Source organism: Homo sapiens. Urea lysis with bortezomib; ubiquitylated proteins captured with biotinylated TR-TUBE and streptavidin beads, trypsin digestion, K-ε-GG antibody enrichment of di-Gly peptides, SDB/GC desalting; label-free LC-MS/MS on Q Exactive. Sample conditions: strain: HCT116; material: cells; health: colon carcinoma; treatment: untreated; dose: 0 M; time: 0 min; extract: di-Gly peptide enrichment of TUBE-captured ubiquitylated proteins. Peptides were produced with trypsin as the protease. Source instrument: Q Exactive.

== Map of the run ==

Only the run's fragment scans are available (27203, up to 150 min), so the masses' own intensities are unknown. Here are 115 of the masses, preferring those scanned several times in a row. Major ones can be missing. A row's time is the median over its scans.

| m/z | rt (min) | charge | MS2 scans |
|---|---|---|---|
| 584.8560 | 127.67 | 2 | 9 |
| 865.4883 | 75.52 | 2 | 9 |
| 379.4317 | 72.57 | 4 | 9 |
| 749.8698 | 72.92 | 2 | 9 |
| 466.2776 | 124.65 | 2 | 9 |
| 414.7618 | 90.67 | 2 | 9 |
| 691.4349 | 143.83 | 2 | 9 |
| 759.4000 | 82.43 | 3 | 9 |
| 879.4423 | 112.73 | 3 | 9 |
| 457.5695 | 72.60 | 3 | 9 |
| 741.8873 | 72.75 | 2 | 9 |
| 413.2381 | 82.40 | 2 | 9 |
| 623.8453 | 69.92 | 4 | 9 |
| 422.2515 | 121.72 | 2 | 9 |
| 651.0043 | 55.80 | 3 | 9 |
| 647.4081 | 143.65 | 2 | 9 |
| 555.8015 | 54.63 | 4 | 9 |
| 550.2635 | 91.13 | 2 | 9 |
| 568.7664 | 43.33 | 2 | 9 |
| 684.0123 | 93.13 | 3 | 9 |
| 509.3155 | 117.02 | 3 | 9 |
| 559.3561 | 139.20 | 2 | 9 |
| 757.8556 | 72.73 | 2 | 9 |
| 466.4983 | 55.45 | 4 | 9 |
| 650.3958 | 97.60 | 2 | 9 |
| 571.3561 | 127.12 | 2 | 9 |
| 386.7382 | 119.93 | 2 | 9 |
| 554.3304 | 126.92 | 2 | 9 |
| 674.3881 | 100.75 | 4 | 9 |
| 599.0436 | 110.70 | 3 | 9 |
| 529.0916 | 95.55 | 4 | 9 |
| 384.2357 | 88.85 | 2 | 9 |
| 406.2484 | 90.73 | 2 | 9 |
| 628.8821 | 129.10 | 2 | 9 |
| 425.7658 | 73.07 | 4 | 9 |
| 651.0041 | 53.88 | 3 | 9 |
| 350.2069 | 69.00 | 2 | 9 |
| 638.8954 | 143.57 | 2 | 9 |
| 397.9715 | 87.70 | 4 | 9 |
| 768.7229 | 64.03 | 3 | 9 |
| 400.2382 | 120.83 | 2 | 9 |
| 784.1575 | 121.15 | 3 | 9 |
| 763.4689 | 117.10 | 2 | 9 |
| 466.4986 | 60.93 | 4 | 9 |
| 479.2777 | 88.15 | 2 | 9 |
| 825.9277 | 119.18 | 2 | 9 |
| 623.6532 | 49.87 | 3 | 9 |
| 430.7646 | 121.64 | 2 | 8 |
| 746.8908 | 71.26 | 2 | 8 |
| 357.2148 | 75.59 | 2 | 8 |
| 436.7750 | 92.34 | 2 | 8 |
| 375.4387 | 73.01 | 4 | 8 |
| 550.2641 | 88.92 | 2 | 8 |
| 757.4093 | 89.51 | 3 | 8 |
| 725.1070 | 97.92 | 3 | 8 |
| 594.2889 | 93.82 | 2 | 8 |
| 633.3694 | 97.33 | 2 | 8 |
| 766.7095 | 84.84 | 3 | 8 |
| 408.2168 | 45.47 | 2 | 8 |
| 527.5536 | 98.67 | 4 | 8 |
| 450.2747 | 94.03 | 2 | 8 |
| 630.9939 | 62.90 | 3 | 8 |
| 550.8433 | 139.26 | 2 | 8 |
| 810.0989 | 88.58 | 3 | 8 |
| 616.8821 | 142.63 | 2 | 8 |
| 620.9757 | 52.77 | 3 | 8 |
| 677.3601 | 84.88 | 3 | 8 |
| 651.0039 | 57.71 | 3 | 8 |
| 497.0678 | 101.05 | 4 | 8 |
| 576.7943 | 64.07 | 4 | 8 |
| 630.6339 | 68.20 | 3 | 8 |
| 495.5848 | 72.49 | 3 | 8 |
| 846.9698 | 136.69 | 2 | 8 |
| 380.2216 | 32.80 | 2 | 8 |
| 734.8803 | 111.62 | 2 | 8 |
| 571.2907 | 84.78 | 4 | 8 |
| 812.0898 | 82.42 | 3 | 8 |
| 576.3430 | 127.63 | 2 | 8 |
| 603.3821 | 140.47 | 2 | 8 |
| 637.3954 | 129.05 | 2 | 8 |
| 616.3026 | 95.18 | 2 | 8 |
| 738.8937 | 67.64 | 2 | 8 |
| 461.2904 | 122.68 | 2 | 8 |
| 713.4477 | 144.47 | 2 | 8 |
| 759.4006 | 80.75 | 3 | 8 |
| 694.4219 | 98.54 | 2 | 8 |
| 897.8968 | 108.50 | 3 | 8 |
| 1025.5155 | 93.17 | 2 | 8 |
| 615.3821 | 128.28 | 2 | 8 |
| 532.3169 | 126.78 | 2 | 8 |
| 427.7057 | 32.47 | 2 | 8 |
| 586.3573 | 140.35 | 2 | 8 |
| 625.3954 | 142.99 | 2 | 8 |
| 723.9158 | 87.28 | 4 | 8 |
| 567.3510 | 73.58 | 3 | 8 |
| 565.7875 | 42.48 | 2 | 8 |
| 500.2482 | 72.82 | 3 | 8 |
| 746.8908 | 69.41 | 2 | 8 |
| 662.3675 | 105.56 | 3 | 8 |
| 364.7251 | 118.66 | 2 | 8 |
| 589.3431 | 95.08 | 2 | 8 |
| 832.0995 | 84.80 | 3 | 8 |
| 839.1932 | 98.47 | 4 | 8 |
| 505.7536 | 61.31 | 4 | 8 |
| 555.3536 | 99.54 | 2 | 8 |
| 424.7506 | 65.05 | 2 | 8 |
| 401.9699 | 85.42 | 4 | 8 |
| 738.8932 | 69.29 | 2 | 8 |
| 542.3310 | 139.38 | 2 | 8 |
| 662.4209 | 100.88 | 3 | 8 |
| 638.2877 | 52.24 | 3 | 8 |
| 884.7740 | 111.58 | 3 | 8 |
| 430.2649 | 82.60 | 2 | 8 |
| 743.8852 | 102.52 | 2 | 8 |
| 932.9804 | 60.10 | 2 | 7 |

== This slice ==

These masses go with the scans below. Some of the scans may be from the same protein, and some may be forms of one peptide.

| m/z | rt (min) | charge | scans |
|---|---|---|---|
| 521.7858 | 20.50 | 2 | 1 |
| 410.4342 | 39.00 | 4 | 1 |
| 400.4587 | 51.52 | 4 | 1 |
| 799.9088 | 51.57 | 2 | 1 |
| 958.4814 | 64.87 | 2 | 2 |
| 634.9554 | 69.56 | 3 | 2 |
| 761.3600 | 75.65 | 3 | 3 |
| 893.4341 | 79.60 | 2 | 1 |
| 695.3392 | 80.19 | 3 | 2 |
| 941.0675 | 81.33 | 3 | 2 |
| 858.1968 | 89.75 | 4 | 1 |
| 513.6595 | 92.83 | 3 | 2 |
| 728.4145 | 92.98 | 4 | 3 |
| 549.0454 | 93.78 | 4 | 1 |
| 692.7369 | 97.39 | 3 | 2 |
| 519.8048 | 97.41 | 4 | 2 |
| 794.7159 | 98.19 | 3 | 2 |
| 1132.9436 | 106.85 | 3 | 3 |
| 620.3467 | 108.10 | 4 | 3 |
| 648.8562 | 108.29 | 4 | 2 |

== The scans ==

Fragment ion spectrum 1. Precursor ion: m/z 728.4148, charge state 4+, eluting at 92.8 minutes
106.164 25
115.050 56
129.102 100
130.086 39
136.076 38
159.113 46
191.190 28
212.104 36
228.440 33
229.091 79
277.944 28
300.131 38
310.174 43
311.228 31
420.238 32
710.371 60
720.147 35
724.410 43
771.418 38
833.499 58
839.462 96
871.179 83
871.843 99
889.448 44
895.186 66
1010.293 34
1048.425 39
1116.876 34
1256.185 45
Ions assigned: 115.05 is b_2, 129.10 is y_1-H2O, 130.09 is y_1-NH3, 136.08 is immonium Y, 229.09 is b_3, 300.13 is b_4, 310.17 is y_2, 420.24 is y_7 2+, 839.46 is y_7, 871.18 is y_23 3+
Best candidate: GGNANATVTKVLKDVYALKKPYGVLYK (tentative, 60%)

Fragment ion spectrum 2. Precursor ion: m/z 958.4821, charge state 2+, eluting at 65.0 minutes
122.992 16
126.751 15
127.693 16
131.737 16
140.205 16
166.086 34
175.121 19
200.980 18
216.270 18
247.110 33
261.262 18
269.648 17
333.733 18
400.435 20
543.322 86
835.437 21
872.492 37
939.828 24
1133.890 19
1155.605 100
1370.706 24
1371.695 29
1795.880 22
Ions assigned: 175.12 is y_1, 247.11 is b_2, 543.32 is y_5, 835.44 is y_15 2+, 872.49 is y_7, 1155.61 is y_10, 1370.71 is y_12
Best candidate: VM[Oxidation]LGETNPADSK[GG]PGTIR (good, 90%)

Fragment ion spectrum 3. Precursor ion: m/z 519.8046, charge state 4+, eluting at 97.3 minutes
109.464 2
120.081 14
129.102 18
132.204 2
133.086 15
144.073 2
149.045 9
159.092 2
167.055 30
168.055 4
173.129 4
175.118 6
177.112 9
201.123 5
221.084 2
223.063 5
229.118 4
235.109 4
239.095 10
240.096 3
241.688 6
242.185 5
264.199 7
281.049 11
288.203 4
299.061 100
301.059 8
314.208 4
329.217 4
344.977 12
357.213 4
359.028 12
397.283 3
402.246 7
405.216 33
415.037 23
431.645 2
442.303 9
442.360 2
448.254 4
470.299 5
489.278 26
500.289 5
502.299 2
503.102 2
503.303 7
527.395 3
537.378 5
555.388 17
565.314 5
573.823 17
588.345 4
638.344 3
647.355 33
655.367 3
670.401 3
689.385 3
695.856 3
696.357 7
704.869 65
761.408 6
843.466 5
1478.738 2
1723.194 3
Ions assigned: 120.08 is immonium F, 175.12 is y_1, 242.19 is b_2, 288.20 is y_2, 314.21 is int SLL, 329.22 is b_3, 402.25 is y_3, 442.30 is b_4, 489.28 is y_4, 500.29 is y_9 2+, 537.38 is b_5-H2O, 555.39 is b_5, 565.31 is y_10-NH3 2+, 573.82 is y_10 2+, 588.35 is y_5, 638.34 is y_11-H2O 2+, 647.36 is y_11 2+, 689.39 is y_6, 695.86 is y_12-H2O 2+, 696.36 is y_12-NH3 2+, 704.87 is y_12 2+, 761.41 is y_13 2+, 843.47 is y_8
Best candidate: LKSLLIDFFRGPTVSNIR (firm, 99%)

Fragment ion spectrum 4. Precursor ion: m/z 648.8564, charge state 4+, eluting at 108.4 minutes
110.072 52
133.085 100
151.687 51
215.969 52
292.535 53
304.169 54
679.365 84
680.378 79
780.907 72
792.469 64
Ions assigned: 110.07 is immonium H, 679.37 is b_6, 792.47 is b_7
Best candidate: HVLDTLIQLAK[GG]VFPSHFTQQR (tentative, 60%)

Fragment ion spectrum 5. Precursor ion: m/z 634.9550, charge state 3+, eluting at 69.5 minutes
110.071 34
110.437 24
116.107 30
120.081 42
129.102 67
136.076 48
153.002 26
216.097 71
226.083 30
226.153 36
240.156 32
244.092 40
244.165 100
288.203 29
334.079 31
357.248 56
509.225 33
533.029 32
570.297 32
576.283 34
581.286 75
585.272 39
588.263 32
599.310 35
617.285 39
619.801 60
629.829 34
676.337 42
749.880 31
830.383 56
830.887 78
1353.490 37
Ions assigned: no assignments
Best candidate: no reliable match

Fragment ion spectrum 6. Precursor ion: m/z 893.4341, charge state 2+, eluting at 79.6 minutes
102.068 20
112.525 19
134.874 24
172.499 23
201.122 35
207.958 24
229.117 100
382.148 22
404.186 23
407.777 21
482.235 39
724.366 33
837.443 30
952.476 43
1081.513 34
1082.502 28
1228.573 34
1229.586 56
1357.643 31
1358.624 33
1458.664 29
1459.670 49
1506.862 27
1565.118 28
Ions assigned: 201.12 is a_2, 229.12 is b_2, 482.24 is y_4, 724.37 is y_5, 837.44 is y_6, 952.48 is y_7, 1081.51 is y_8, 1228.57 is y_9, 1357.64 is y_10, 1458.66 is y_11, 1459.67 is y_11 isotope
Best candidate: VEVTEFEDIK[GG]SGYR (firm, 99%)

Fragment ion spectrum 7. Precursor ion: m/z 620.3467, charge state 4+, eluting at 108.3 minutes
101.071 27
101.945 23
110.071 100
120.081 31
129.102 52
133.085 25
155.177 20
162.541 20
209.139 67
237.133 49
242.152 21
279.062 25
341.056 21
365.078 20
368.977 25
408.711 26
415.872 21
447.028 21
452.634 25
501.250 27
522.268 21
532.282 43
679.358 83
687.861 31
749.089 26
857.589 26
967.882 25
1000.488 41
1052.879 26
Ions assigned: 101.07 is immonium Q, 110.07 is immonium H, 120.08 is immonium F, 209.14 is a_2, 237.13 is b_2, 408.71 is y_6 2+, 532.28 is y_4, 679.36 is y_5, 687.86 is y_11 2+, 1000.49 is y_8
Best candidate: HVLDTLIQLAKVFPSHFTQQR (good, 90%)

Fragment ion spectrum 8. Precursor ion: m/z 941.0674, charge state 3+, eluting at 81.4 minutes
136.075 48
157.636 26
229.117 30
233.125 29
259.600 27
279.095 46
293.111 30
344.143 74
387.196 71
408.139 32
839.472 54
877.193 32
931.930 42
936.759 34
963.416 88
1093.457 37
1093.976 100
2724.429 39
Ions assigned: 136.08 is immonium Y, 229.12 is b_2, 279.10 is int DY, 293.11 is int YE, 344.14 is b_3, 387.20 is y_3, 408.14 is int EDY, 839.47 is y_6, 963.42 is y_16 2+
Best candidate: VEDYEPYPDDGM[Oxidation]GYGDYPK[GG]LPDR (good, 90%)

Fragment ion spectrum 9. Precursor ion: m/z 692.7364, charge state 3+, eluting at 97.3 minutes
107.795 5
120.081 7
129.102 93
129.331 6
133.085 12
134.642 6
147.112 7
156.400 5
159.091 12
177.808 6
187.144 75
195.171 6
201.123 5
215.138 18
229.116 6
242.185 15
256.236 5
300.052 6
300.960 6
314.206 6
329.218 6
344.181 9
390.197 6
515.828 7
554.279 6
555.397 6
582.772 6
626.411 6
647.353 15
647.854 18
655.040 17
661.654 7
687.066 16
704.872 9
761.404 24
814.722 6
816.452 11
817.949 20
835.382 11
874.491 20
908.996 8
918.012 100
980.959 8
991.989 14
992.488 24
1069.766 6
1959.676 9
The same neutral mass as scan 3, in a different charge state and at about the same time. Shared peaks include scan 3's b_2, b_3, b_5, y_11 2+, y_12 2+ and y_13 2+.
Ions assigned: 120.08 is immonium F, 242.19 is b_2, 314.21 is int SLL, 329.22 is b_3, 555.40 is b_5, 647.35 is y_11 2+, 647.85 is y_11 2+ isotope, 655.04 is y_17 3+, 687.07 is prec-NH3 3+, 704.87 is y_12 2+, 761.40 is y_13 2+, 817.95 is y_14 2+, 874.49 is y_15 2+, 909.00 is y_16-H2O 2+, 918.01 is y_16 2+
Best candidate: LKSLLIDFFRGPTVSNIR (good, 90%)

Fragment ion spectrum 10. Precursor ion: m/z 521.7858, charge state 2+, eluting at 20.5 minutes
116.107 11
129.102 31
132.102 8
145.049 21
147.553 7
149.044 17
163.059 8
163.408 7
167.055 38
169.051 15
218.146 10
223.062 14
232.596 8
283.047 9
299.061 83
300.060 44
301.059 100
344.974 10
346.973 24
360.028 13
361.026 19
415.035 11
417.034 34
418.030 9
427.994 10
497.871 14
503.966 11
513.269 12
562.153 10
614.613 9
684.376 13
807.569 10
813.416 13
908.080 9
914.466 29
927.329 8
Ions assigned: 129.10 is y_1-H2O, 218.15 is y_2, 513.27 is prec-NH3 2+, 684.38 is y_5, 813.42 is y_6, 914.47 is y_7
Best candidate: KTESHK[GG]AK (fair, 80%)

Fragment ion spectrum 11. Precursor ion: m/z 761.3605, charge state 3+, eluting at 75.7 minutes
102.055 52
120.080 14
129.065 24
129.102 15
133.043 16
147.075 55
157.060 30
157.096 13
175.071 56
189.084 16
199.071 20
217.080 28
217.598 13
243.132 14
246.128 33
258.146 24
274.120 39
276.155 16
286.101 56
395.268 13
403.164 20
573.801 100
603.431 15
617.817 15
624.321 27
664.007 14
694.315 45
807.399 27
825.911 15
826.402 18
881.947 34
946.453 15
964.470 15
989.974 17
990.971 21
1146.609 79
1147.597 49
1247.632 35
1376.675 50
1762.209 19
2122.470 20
Ions assigned: 102.06 is immonium E, 129.10 is y_1-H2O, 133.04 is immonium C(cam), 147.08 is a_2, 157.06 is b_2-H2O, 175.07 is b_2, 189.08 is int TS, 199.07 is int SE-H2O, 217.08 is int SE, 243.13 is int EL, 258.15 is y_2-H2O, 274.12 is int LC[Carbamidomethyl], 276.16 is y_2, 286.10 is b_3-H2O, 573.80 is y_9 2+, 624.32 is y_10 2+, 694.32 is y_6, 807.40 is y_7, 881.95 is y_14 2+, 946.45 is y_15 2+, 989.97 is y_16 2+, 1146.61 is y_9, 1247.63 is y_10, 1376.68 is y_11
Best candidate: SSESELC[Carbamidomethyl]IETPK[GG]LTTSEEK (firm, 99%)

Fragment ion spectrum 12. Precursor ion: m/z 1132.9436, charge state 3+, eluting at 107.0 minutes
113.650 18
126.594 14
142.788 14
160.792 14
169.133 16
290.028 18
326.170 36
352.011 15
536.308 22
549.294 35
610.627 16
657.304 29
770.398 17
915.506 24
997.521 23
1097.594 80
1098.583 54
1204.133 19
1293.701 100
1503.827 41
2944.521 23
Ions assigned: 326.17 is int PLD, 536.31 is int PLDPL, 549.29 is y_10 2+, 657.30 is b_6, 770.40 is b_7, 997.52 is b_9, 1097.59 is y_10, 1293.70 is y_12, 1503.83 is y_14
Best candidate: STEPELIQVK[GG]SELPLDPLPVPTEEGNPLLK (tentative, 60%)

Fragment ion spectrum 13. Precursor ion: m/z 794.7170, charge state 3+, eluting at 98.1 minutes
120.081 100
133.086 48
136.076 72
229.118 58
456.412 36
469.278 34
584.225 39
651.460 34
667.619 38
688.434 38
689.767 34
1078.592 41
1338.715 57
Ions assigned: 120.08 is immonium F, 136.08 is immonium Y, 229.12 is b_2, 688.43 is y_5, 1078.59 is y_8, 1338.72 is y_10
Best candidate: IDFYFDENPYFENK[GG]VLSK (tentative, 55%); else IDFYFDENPYFENKVLSK[GG] (speculative, 5%)

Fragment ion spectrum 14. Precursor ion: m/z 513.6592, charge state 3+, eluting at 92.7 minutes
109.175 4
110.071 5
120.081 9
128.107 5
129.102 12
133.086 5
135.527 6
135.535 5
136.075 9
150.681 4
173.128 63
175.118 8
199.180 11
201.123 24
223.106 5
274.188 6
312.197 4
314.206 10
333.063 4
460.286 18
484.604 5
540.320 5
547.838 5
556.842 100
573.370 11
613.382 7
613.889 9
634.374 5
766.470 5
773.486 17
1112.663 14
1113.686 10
Ions assigned: 173.13 is a_2, 175.12 is y_1, 201.12 is b_2, 274.19 is y_2, 314.21 is b_3, 460.29 is y_4, 547.84 is y_9-H2O 2+, 556.84 is y_9 2+, 573.37 is y_5, 613.38 is y_10 2+, 766.47 is b_6, 773.49 is y_7, 1112.66 is y_9
Best candidate: SIILPK[GG]SLISVVR (firm, 99%)

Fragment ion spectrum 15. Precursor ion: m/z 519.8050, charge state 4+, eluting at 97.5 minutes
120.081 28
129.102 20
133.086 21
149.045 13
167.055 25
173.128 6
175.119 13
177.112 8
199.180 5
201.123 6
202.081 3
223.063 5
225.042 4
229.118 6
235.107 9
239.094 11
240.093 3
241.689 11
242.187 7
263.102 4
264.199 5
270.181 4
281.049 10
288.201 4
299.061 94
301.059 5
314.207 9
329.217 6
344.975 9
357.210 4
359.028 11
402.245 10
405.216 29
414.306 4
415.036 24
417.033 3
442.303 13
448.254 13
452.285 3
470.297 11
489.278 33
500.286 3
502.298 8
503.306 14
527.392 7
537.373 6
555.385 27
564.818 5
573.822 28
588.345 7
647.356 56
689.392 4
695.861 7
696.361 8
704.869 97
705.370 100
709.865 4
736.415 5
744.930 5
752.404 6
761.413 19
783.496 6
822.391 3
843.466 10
Same precursor as scan 3 and at about the same time. Shared peaks include scan 3's y_5, y_6, y_8, y_9 2+, y_10 2+, y_11 2+, y_12 2+ and y_13 2+.
Ions assigned: 120.08 is immonium F, 173.13 is int SL-CO, 175.12 is y_1, 201.12 is int SL, 202.08 is int SN, 229.12 is int ID, 235.11 is int DF-CO, 242.19 is b_2, 263.10 is int DF, 288.20 is y_2, 314.21 is int SLL, 329.22 is b_3, 402.25 is y_3, 414.31 is a_4, 442.30 is b_4, 489.28 is y_4, 500.29 is y_9 2+, 527.39 is a_5, 537.37 is b_5-H2O, 555.39 is b_5, 564.82 is y_10-H2O 2+, 573.82 is y_10 2+, 588.35 is y_5, 647.36 is y_11 2+, 689.39 is y_6, 695.86 is y_12-H2O 2+, 696.36 is y_12-NH3 2+, 704.87 is y_12 2+, 705.37 is y_12 2+ isotope, 736.42 is b_13-NH3 2+, 744.93 is b_13 2+, 752.40 is y_13-H2O 2+, 761.41 is y_13 2+, 783.50 is b_7, 843.47 is y_8
Best candidate: LKSLLIDFFRGPTVSNIR (firm, 99%)

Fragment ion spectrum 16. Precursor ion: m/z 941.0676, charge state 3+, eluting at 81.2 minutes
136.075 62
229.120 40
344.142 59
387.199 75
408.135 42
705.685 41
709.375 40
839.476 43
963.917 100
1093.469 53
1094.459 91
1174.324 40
Same precursor as scan 8 and at about the same time. Shared peaks include that scan's b_2, b_3, y_3 and y_6.
Ions assigned: 136.08 is immonium Y, 229.12 is b_2, 344.14 is b_3, 387.20 is y_3, 839.48 is y_6, 1093.47 is y_18 2+
Best candidate: VEDYEPYPDDGM[Oxidation]GYGDYPK[GG]LPDR (tentative, 60%)

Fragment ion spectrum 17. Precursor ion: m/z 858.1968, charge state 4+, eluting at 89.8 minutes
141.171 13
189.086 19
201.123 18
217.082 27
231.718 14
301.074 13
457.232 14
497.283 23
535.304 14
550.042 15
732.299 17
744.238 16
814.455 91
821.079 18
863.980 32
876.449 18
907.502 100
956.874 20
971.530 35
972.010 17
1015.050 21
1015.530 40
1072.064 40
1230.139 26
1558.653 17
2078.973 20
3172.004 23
Ions assigned: 189.09 is a_2, 201.12 is int LS, 217.08 is b_2, 814.46 is y_14 2+, 863.98 is y_15 2+, 907.50 is y_16 2+, 971.53 is y_17 2+, 1015.05 is y_18 2+, 1072.06 is y_19 2+
Best candidate: SEITNQLSVSDINSQSVGGARPK[GG]QLFSLPSR (tentative, 60%)

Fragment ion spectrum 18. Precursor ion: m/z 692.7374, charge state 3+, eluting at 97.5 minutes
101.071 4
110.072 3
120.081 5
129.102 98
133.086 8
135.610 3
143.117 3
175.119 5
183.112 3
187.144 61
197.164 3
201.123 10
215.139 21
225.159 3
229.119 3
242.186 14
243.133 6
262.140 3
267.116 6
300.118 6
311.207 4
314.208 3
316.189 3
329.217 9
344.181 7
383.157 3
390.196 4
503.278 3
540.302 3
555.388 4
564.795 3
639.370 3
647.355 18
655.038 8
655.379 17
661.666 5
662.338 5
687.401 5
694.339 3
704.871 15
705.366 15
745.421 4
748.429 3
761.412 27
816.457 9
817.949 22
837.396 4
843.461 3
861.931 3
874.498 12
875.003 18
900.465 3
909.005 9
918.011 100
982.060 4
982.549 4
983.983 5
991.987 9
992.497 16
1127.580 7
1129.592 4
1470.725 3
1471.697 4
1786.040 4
The same neutral mass as scan 15, at another charge and at about the same time. Recurring here: that scan's b_2, b_3, b_5, y_1, y_8, y_11 2+, y_12 2+ and y_13 2+.
Ions assigned: 120.08 is immonium F, 175.12 is y_1, 225.16 is b_2-NH3, 242.19 is b_2, 311.21 is b_3-H2O, 314.21 is int SLL, 329.22 is b_3, 555.39 is b_5, 647.36 is y_11 2+, 655.04 is y_17 3+, 704.87 is y_12 2+, 761.41 is y_13 2+, 817.95 is y_14 2+, 843.46 is y_8, 874.50 is y_15 2+, 875.00 is y_15 2+ isotope, 909.01 is y_16-H2O 2+, 918.01 is y_16 2+, 982.06 is y_17 2+, 982.55 is y_9-NH3
Best candidate: LKSLLIDFFRGPTVSNIR (firm, 99%)

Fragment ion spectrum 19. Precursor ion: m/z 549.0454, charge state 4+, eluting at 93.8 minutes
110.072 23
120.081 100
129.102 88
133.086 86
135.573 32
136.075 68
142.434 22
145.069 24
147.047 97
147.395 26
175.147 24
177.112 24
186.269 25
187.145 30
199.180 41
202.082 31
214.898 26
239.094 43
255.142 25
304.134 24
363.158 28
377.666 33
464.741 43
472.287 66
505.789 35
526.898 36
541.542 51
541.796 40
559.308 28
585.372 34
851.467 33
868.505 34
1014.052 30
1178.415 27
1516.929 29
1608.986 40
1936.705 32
Ions assigned: no assignments
Best candidate: unidentified

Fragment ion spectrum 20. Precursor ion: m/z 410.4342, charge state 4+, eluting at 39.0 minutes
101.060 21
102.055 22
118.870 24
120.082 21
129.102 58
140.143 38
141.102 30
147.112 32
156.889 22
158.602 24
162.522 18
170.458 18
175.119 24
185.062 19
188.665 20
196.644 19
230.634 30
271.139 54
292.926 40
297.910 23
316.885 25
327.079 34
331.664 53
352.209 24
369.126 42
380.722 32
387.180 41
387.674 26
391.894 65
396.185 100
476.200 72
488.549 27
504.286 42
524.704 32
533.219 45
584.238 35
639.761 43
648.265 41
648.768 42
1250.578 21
Ions assigned: 102.06 is immonium E, 175.12 is y_1, 230.63 is y_3 2+, 331.66 is y_5 2+, 387.18 is y_6-H2O 2+, 387.67 is y_6-NH3 2+, 396.19 is y_6 2+, 476.20 is y_7 2+, 524.70 is y_8-NH3 2+, 533.22 is y_8 2+, 648.27 is y_10 2+, 648.77 is y_10 2+ isotope
Best candidate: TK[GG]ETNC[Carbamidomethyl]ESDRER (firm, 99%)

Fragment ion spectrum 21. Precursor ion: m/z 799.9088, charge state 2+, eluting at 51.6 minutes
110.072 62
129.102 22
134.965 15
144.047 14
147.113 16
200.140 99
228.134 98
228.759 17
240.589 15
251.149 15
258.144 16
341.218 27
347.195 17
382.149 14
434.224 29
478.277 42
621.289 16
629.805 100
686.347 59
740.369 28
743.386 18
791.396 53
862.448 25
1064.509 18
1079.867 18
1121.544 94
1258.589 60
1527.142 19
Ions assigned: 110.07 is immonium H, 129.10 is y_1-H2O, 147.11 is y_1, 200.14 is a_2, 228.13 is b_2, 251.15 is int IH, 258.14 is y_2-H2O, 341.22 is b_3, 347.20 is y_3, 434.22 is y_4, 478.28 is b_4, 621.29 is y_11-NH3 2+, 629.81 is y_11 2+, 686.35 is y_12 2+, 791.40 is prec-NH3 2+, 1064.51 is y_9, 1121.54 is y_10, 1258.59 is y_11
Best candidate: NIIHGSDSVK[GG]SAEK (firm, 99%)

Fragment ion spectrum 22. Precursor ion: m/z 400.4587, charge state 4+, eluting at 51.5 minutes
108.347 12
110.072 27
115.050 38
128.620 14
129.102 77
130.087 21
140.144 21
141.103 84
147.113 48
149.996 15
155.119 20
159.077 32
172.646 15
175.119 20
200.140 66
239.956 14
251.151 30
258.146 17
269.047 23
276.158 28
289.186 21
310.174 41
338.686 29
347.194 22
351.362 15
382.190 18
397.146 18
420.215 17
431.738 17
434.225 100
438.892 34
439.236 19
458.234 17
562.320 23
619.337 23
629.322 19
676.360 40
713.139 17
Same neutral mass as scan 21, in a different charge state and at about the same time. The peaks in common include that scan's y_1, y_3 and y_4.
Ions assigned: 110.07 is immonium H, 129.10 is y_1-H2O, 130.09 is y_1-NH3, 147.11 is y_1, 200.14 is a_2, 258.15 is y_2-H2O, 276.16 is y_2, 338.69 is y_5 2+, 347.19 is y_3, 397.15 is int HGSD, 431.74 is y_7 2+, 434.23 is y_4, 676.36 is y_5
Best candidate: NIIHGSDSVK[GG]SAEK (good, 90%)

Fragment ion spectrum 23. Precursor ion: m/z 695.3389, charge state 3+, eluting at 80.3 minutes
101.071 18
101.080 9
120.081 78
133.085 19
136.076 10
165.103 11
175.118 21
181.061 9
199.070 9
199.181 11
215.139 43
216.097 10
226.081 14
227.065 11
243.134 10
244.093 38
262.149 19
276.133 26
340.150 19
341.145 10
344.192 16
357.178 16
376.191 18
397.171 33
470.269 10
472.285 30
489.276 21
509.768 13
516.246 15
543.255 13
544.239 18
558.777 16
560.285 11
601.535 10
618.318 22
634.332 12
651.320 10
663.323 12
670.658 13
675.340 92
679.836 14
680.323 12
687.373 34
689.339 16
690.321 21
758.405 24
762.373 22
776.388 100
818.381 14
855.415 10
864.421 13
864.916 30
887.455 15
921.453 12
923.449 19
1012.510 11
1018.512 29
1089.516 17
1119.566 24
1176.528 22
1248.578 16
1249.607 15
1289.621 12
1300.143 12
Ions assigned: 101.07 is a_1, 120.08 is immonium F, 175.12 is y_1, 215.14 is int EL-CO, 216.10 is a_2, 226.08 is b_2-H2O, 227.07 is b_2-NH3, 243.13 is int EL, 244.09 is b_2, 262.15 is y_2, 276.13 is int FQ, 340.15 is b_3-NH3, 344.19 is int TK[GG], 357.18 is b_3, 376.19 is y_3, 397.17 is b_4-NH3, 489.28 is y_4, 509.77 is y_8 2+, 543.26 is b_5-H2O, 544.24 is b_5-NH3, 560.29 is y_9 2+, 618.32 is y_5, 675.34 is y_6, 679.84 is y_11-H2O 2+, 680.32 is y_11-NH3 2+, 689.34 is prec-H2O 3+, 690.32 is b_6-H2O, 762.37 is y_12 2+, 776.39 is y_7, 818.38 is b_7-H2O, 855.42 is y_14-H2O 2+, 864.42 is y_14 2+, 1018.51 is y_8, 1119.57 is y_9
Best candidate: QDLGFFQETK[GG]TGELNSR (firm, 99%)

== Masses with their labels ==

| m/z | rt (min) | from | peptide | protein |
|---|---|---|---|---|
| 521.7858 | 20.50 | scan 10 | KTESHK[GG]AK (uncertain) | H2AC20, if the peptide is right |
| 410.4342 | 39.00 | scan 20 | TK[GG]ETNC[Carbamidomethyl]ESDRER | HUWE1 |
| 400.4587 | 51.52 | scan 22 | NIIHGSDSVK[GG]SAEK | NME2P1 (or a close relative) |
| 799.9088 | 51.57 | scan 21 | NIIHGSDSVK[GG]SAEK | NME2P1 (or a close relative) |
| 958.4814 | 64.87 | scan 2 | VM[Oxidation]LGETNPADSK[GG]PGTIR | NME2P1 (or a close relative) |
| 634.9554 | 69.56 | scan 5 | unassigned | - |
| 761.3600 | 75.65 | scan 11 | SSESELC[Carbamidomethyl]IETPK[GG]LTTSEEK | HUWE1 |
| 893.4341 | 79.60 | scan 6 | VEVTEFEDIK[GG]SGYR | SET (or a close relative) |
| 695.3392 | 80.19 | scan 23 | QDLGFFQETK[GG]TGELNSR | TAP2 |
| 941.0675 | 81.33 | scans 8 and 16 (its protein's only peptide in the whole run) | VEDYEPYPDDGM[Oxidation]GYGDYPK[GG]LPDR | NDUFB8 (rests on one peptide) |
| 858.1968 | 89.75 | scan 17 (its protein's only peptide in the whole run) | SEITNQLSVSDINSQSVGGARPK[GG]QLFSLPSR (uncertain) | ZFYVE16, if the peptide is right (rests on one peptide) |
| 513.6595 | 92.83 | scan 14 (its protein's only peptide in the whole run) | SIILPK[GG]SLISVVR | IFNGR1 (rests on one peptide) |
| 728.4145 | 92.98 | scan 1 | GGNANATVTKVLKDVYALKKPYGVLYK (uncertain) | RPF2, if the peptide is right |
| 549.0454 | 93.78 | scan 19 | unassigned | - |
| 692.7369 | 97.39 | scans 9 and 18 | LKSLLIDFFRGPTVSNIR | RPF2 |
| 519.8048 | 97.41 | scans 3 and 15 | LKSLLIDFFRGPTVSNIR | RPF2 |
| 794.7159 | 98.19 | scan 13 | IDFYFDENPYFENK[GG]VLSK (uncertain) | SET, if the peptide is right |
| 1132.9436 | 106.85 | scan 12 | STEPELIQVK[GG]SELPLDPLPVPTEEGNPLLK (uncertain) | SLC1A5, if the peptide is right |
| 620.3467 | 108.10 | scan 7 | HVLDTLIQLAKVFPSHFTQQR | HUWE1 |
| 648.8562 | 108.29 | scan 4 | HVLDTLIQLAK[GG]VFPSHFTQQR (uncertain) | HUWE1, if the peptide is right |

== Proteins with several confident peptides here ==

- Scans 2, 21 and 22: 2 peptides of Putative nucleoside diphosphate kinase (NME2P1, O60361). These scans cover residues 74-90 and 100-113 of its 137 residues. Each could also come from a close relative.
- Scans 7, 11 and 20: 3 peptides of E3 ubiquitin-protein ligase HUWE1 (HUWE1, Q7Z6Z7). These scans cover residues 3233-3251 and 3335-3367 of its 4374 residues. Scan 4 may belong here too.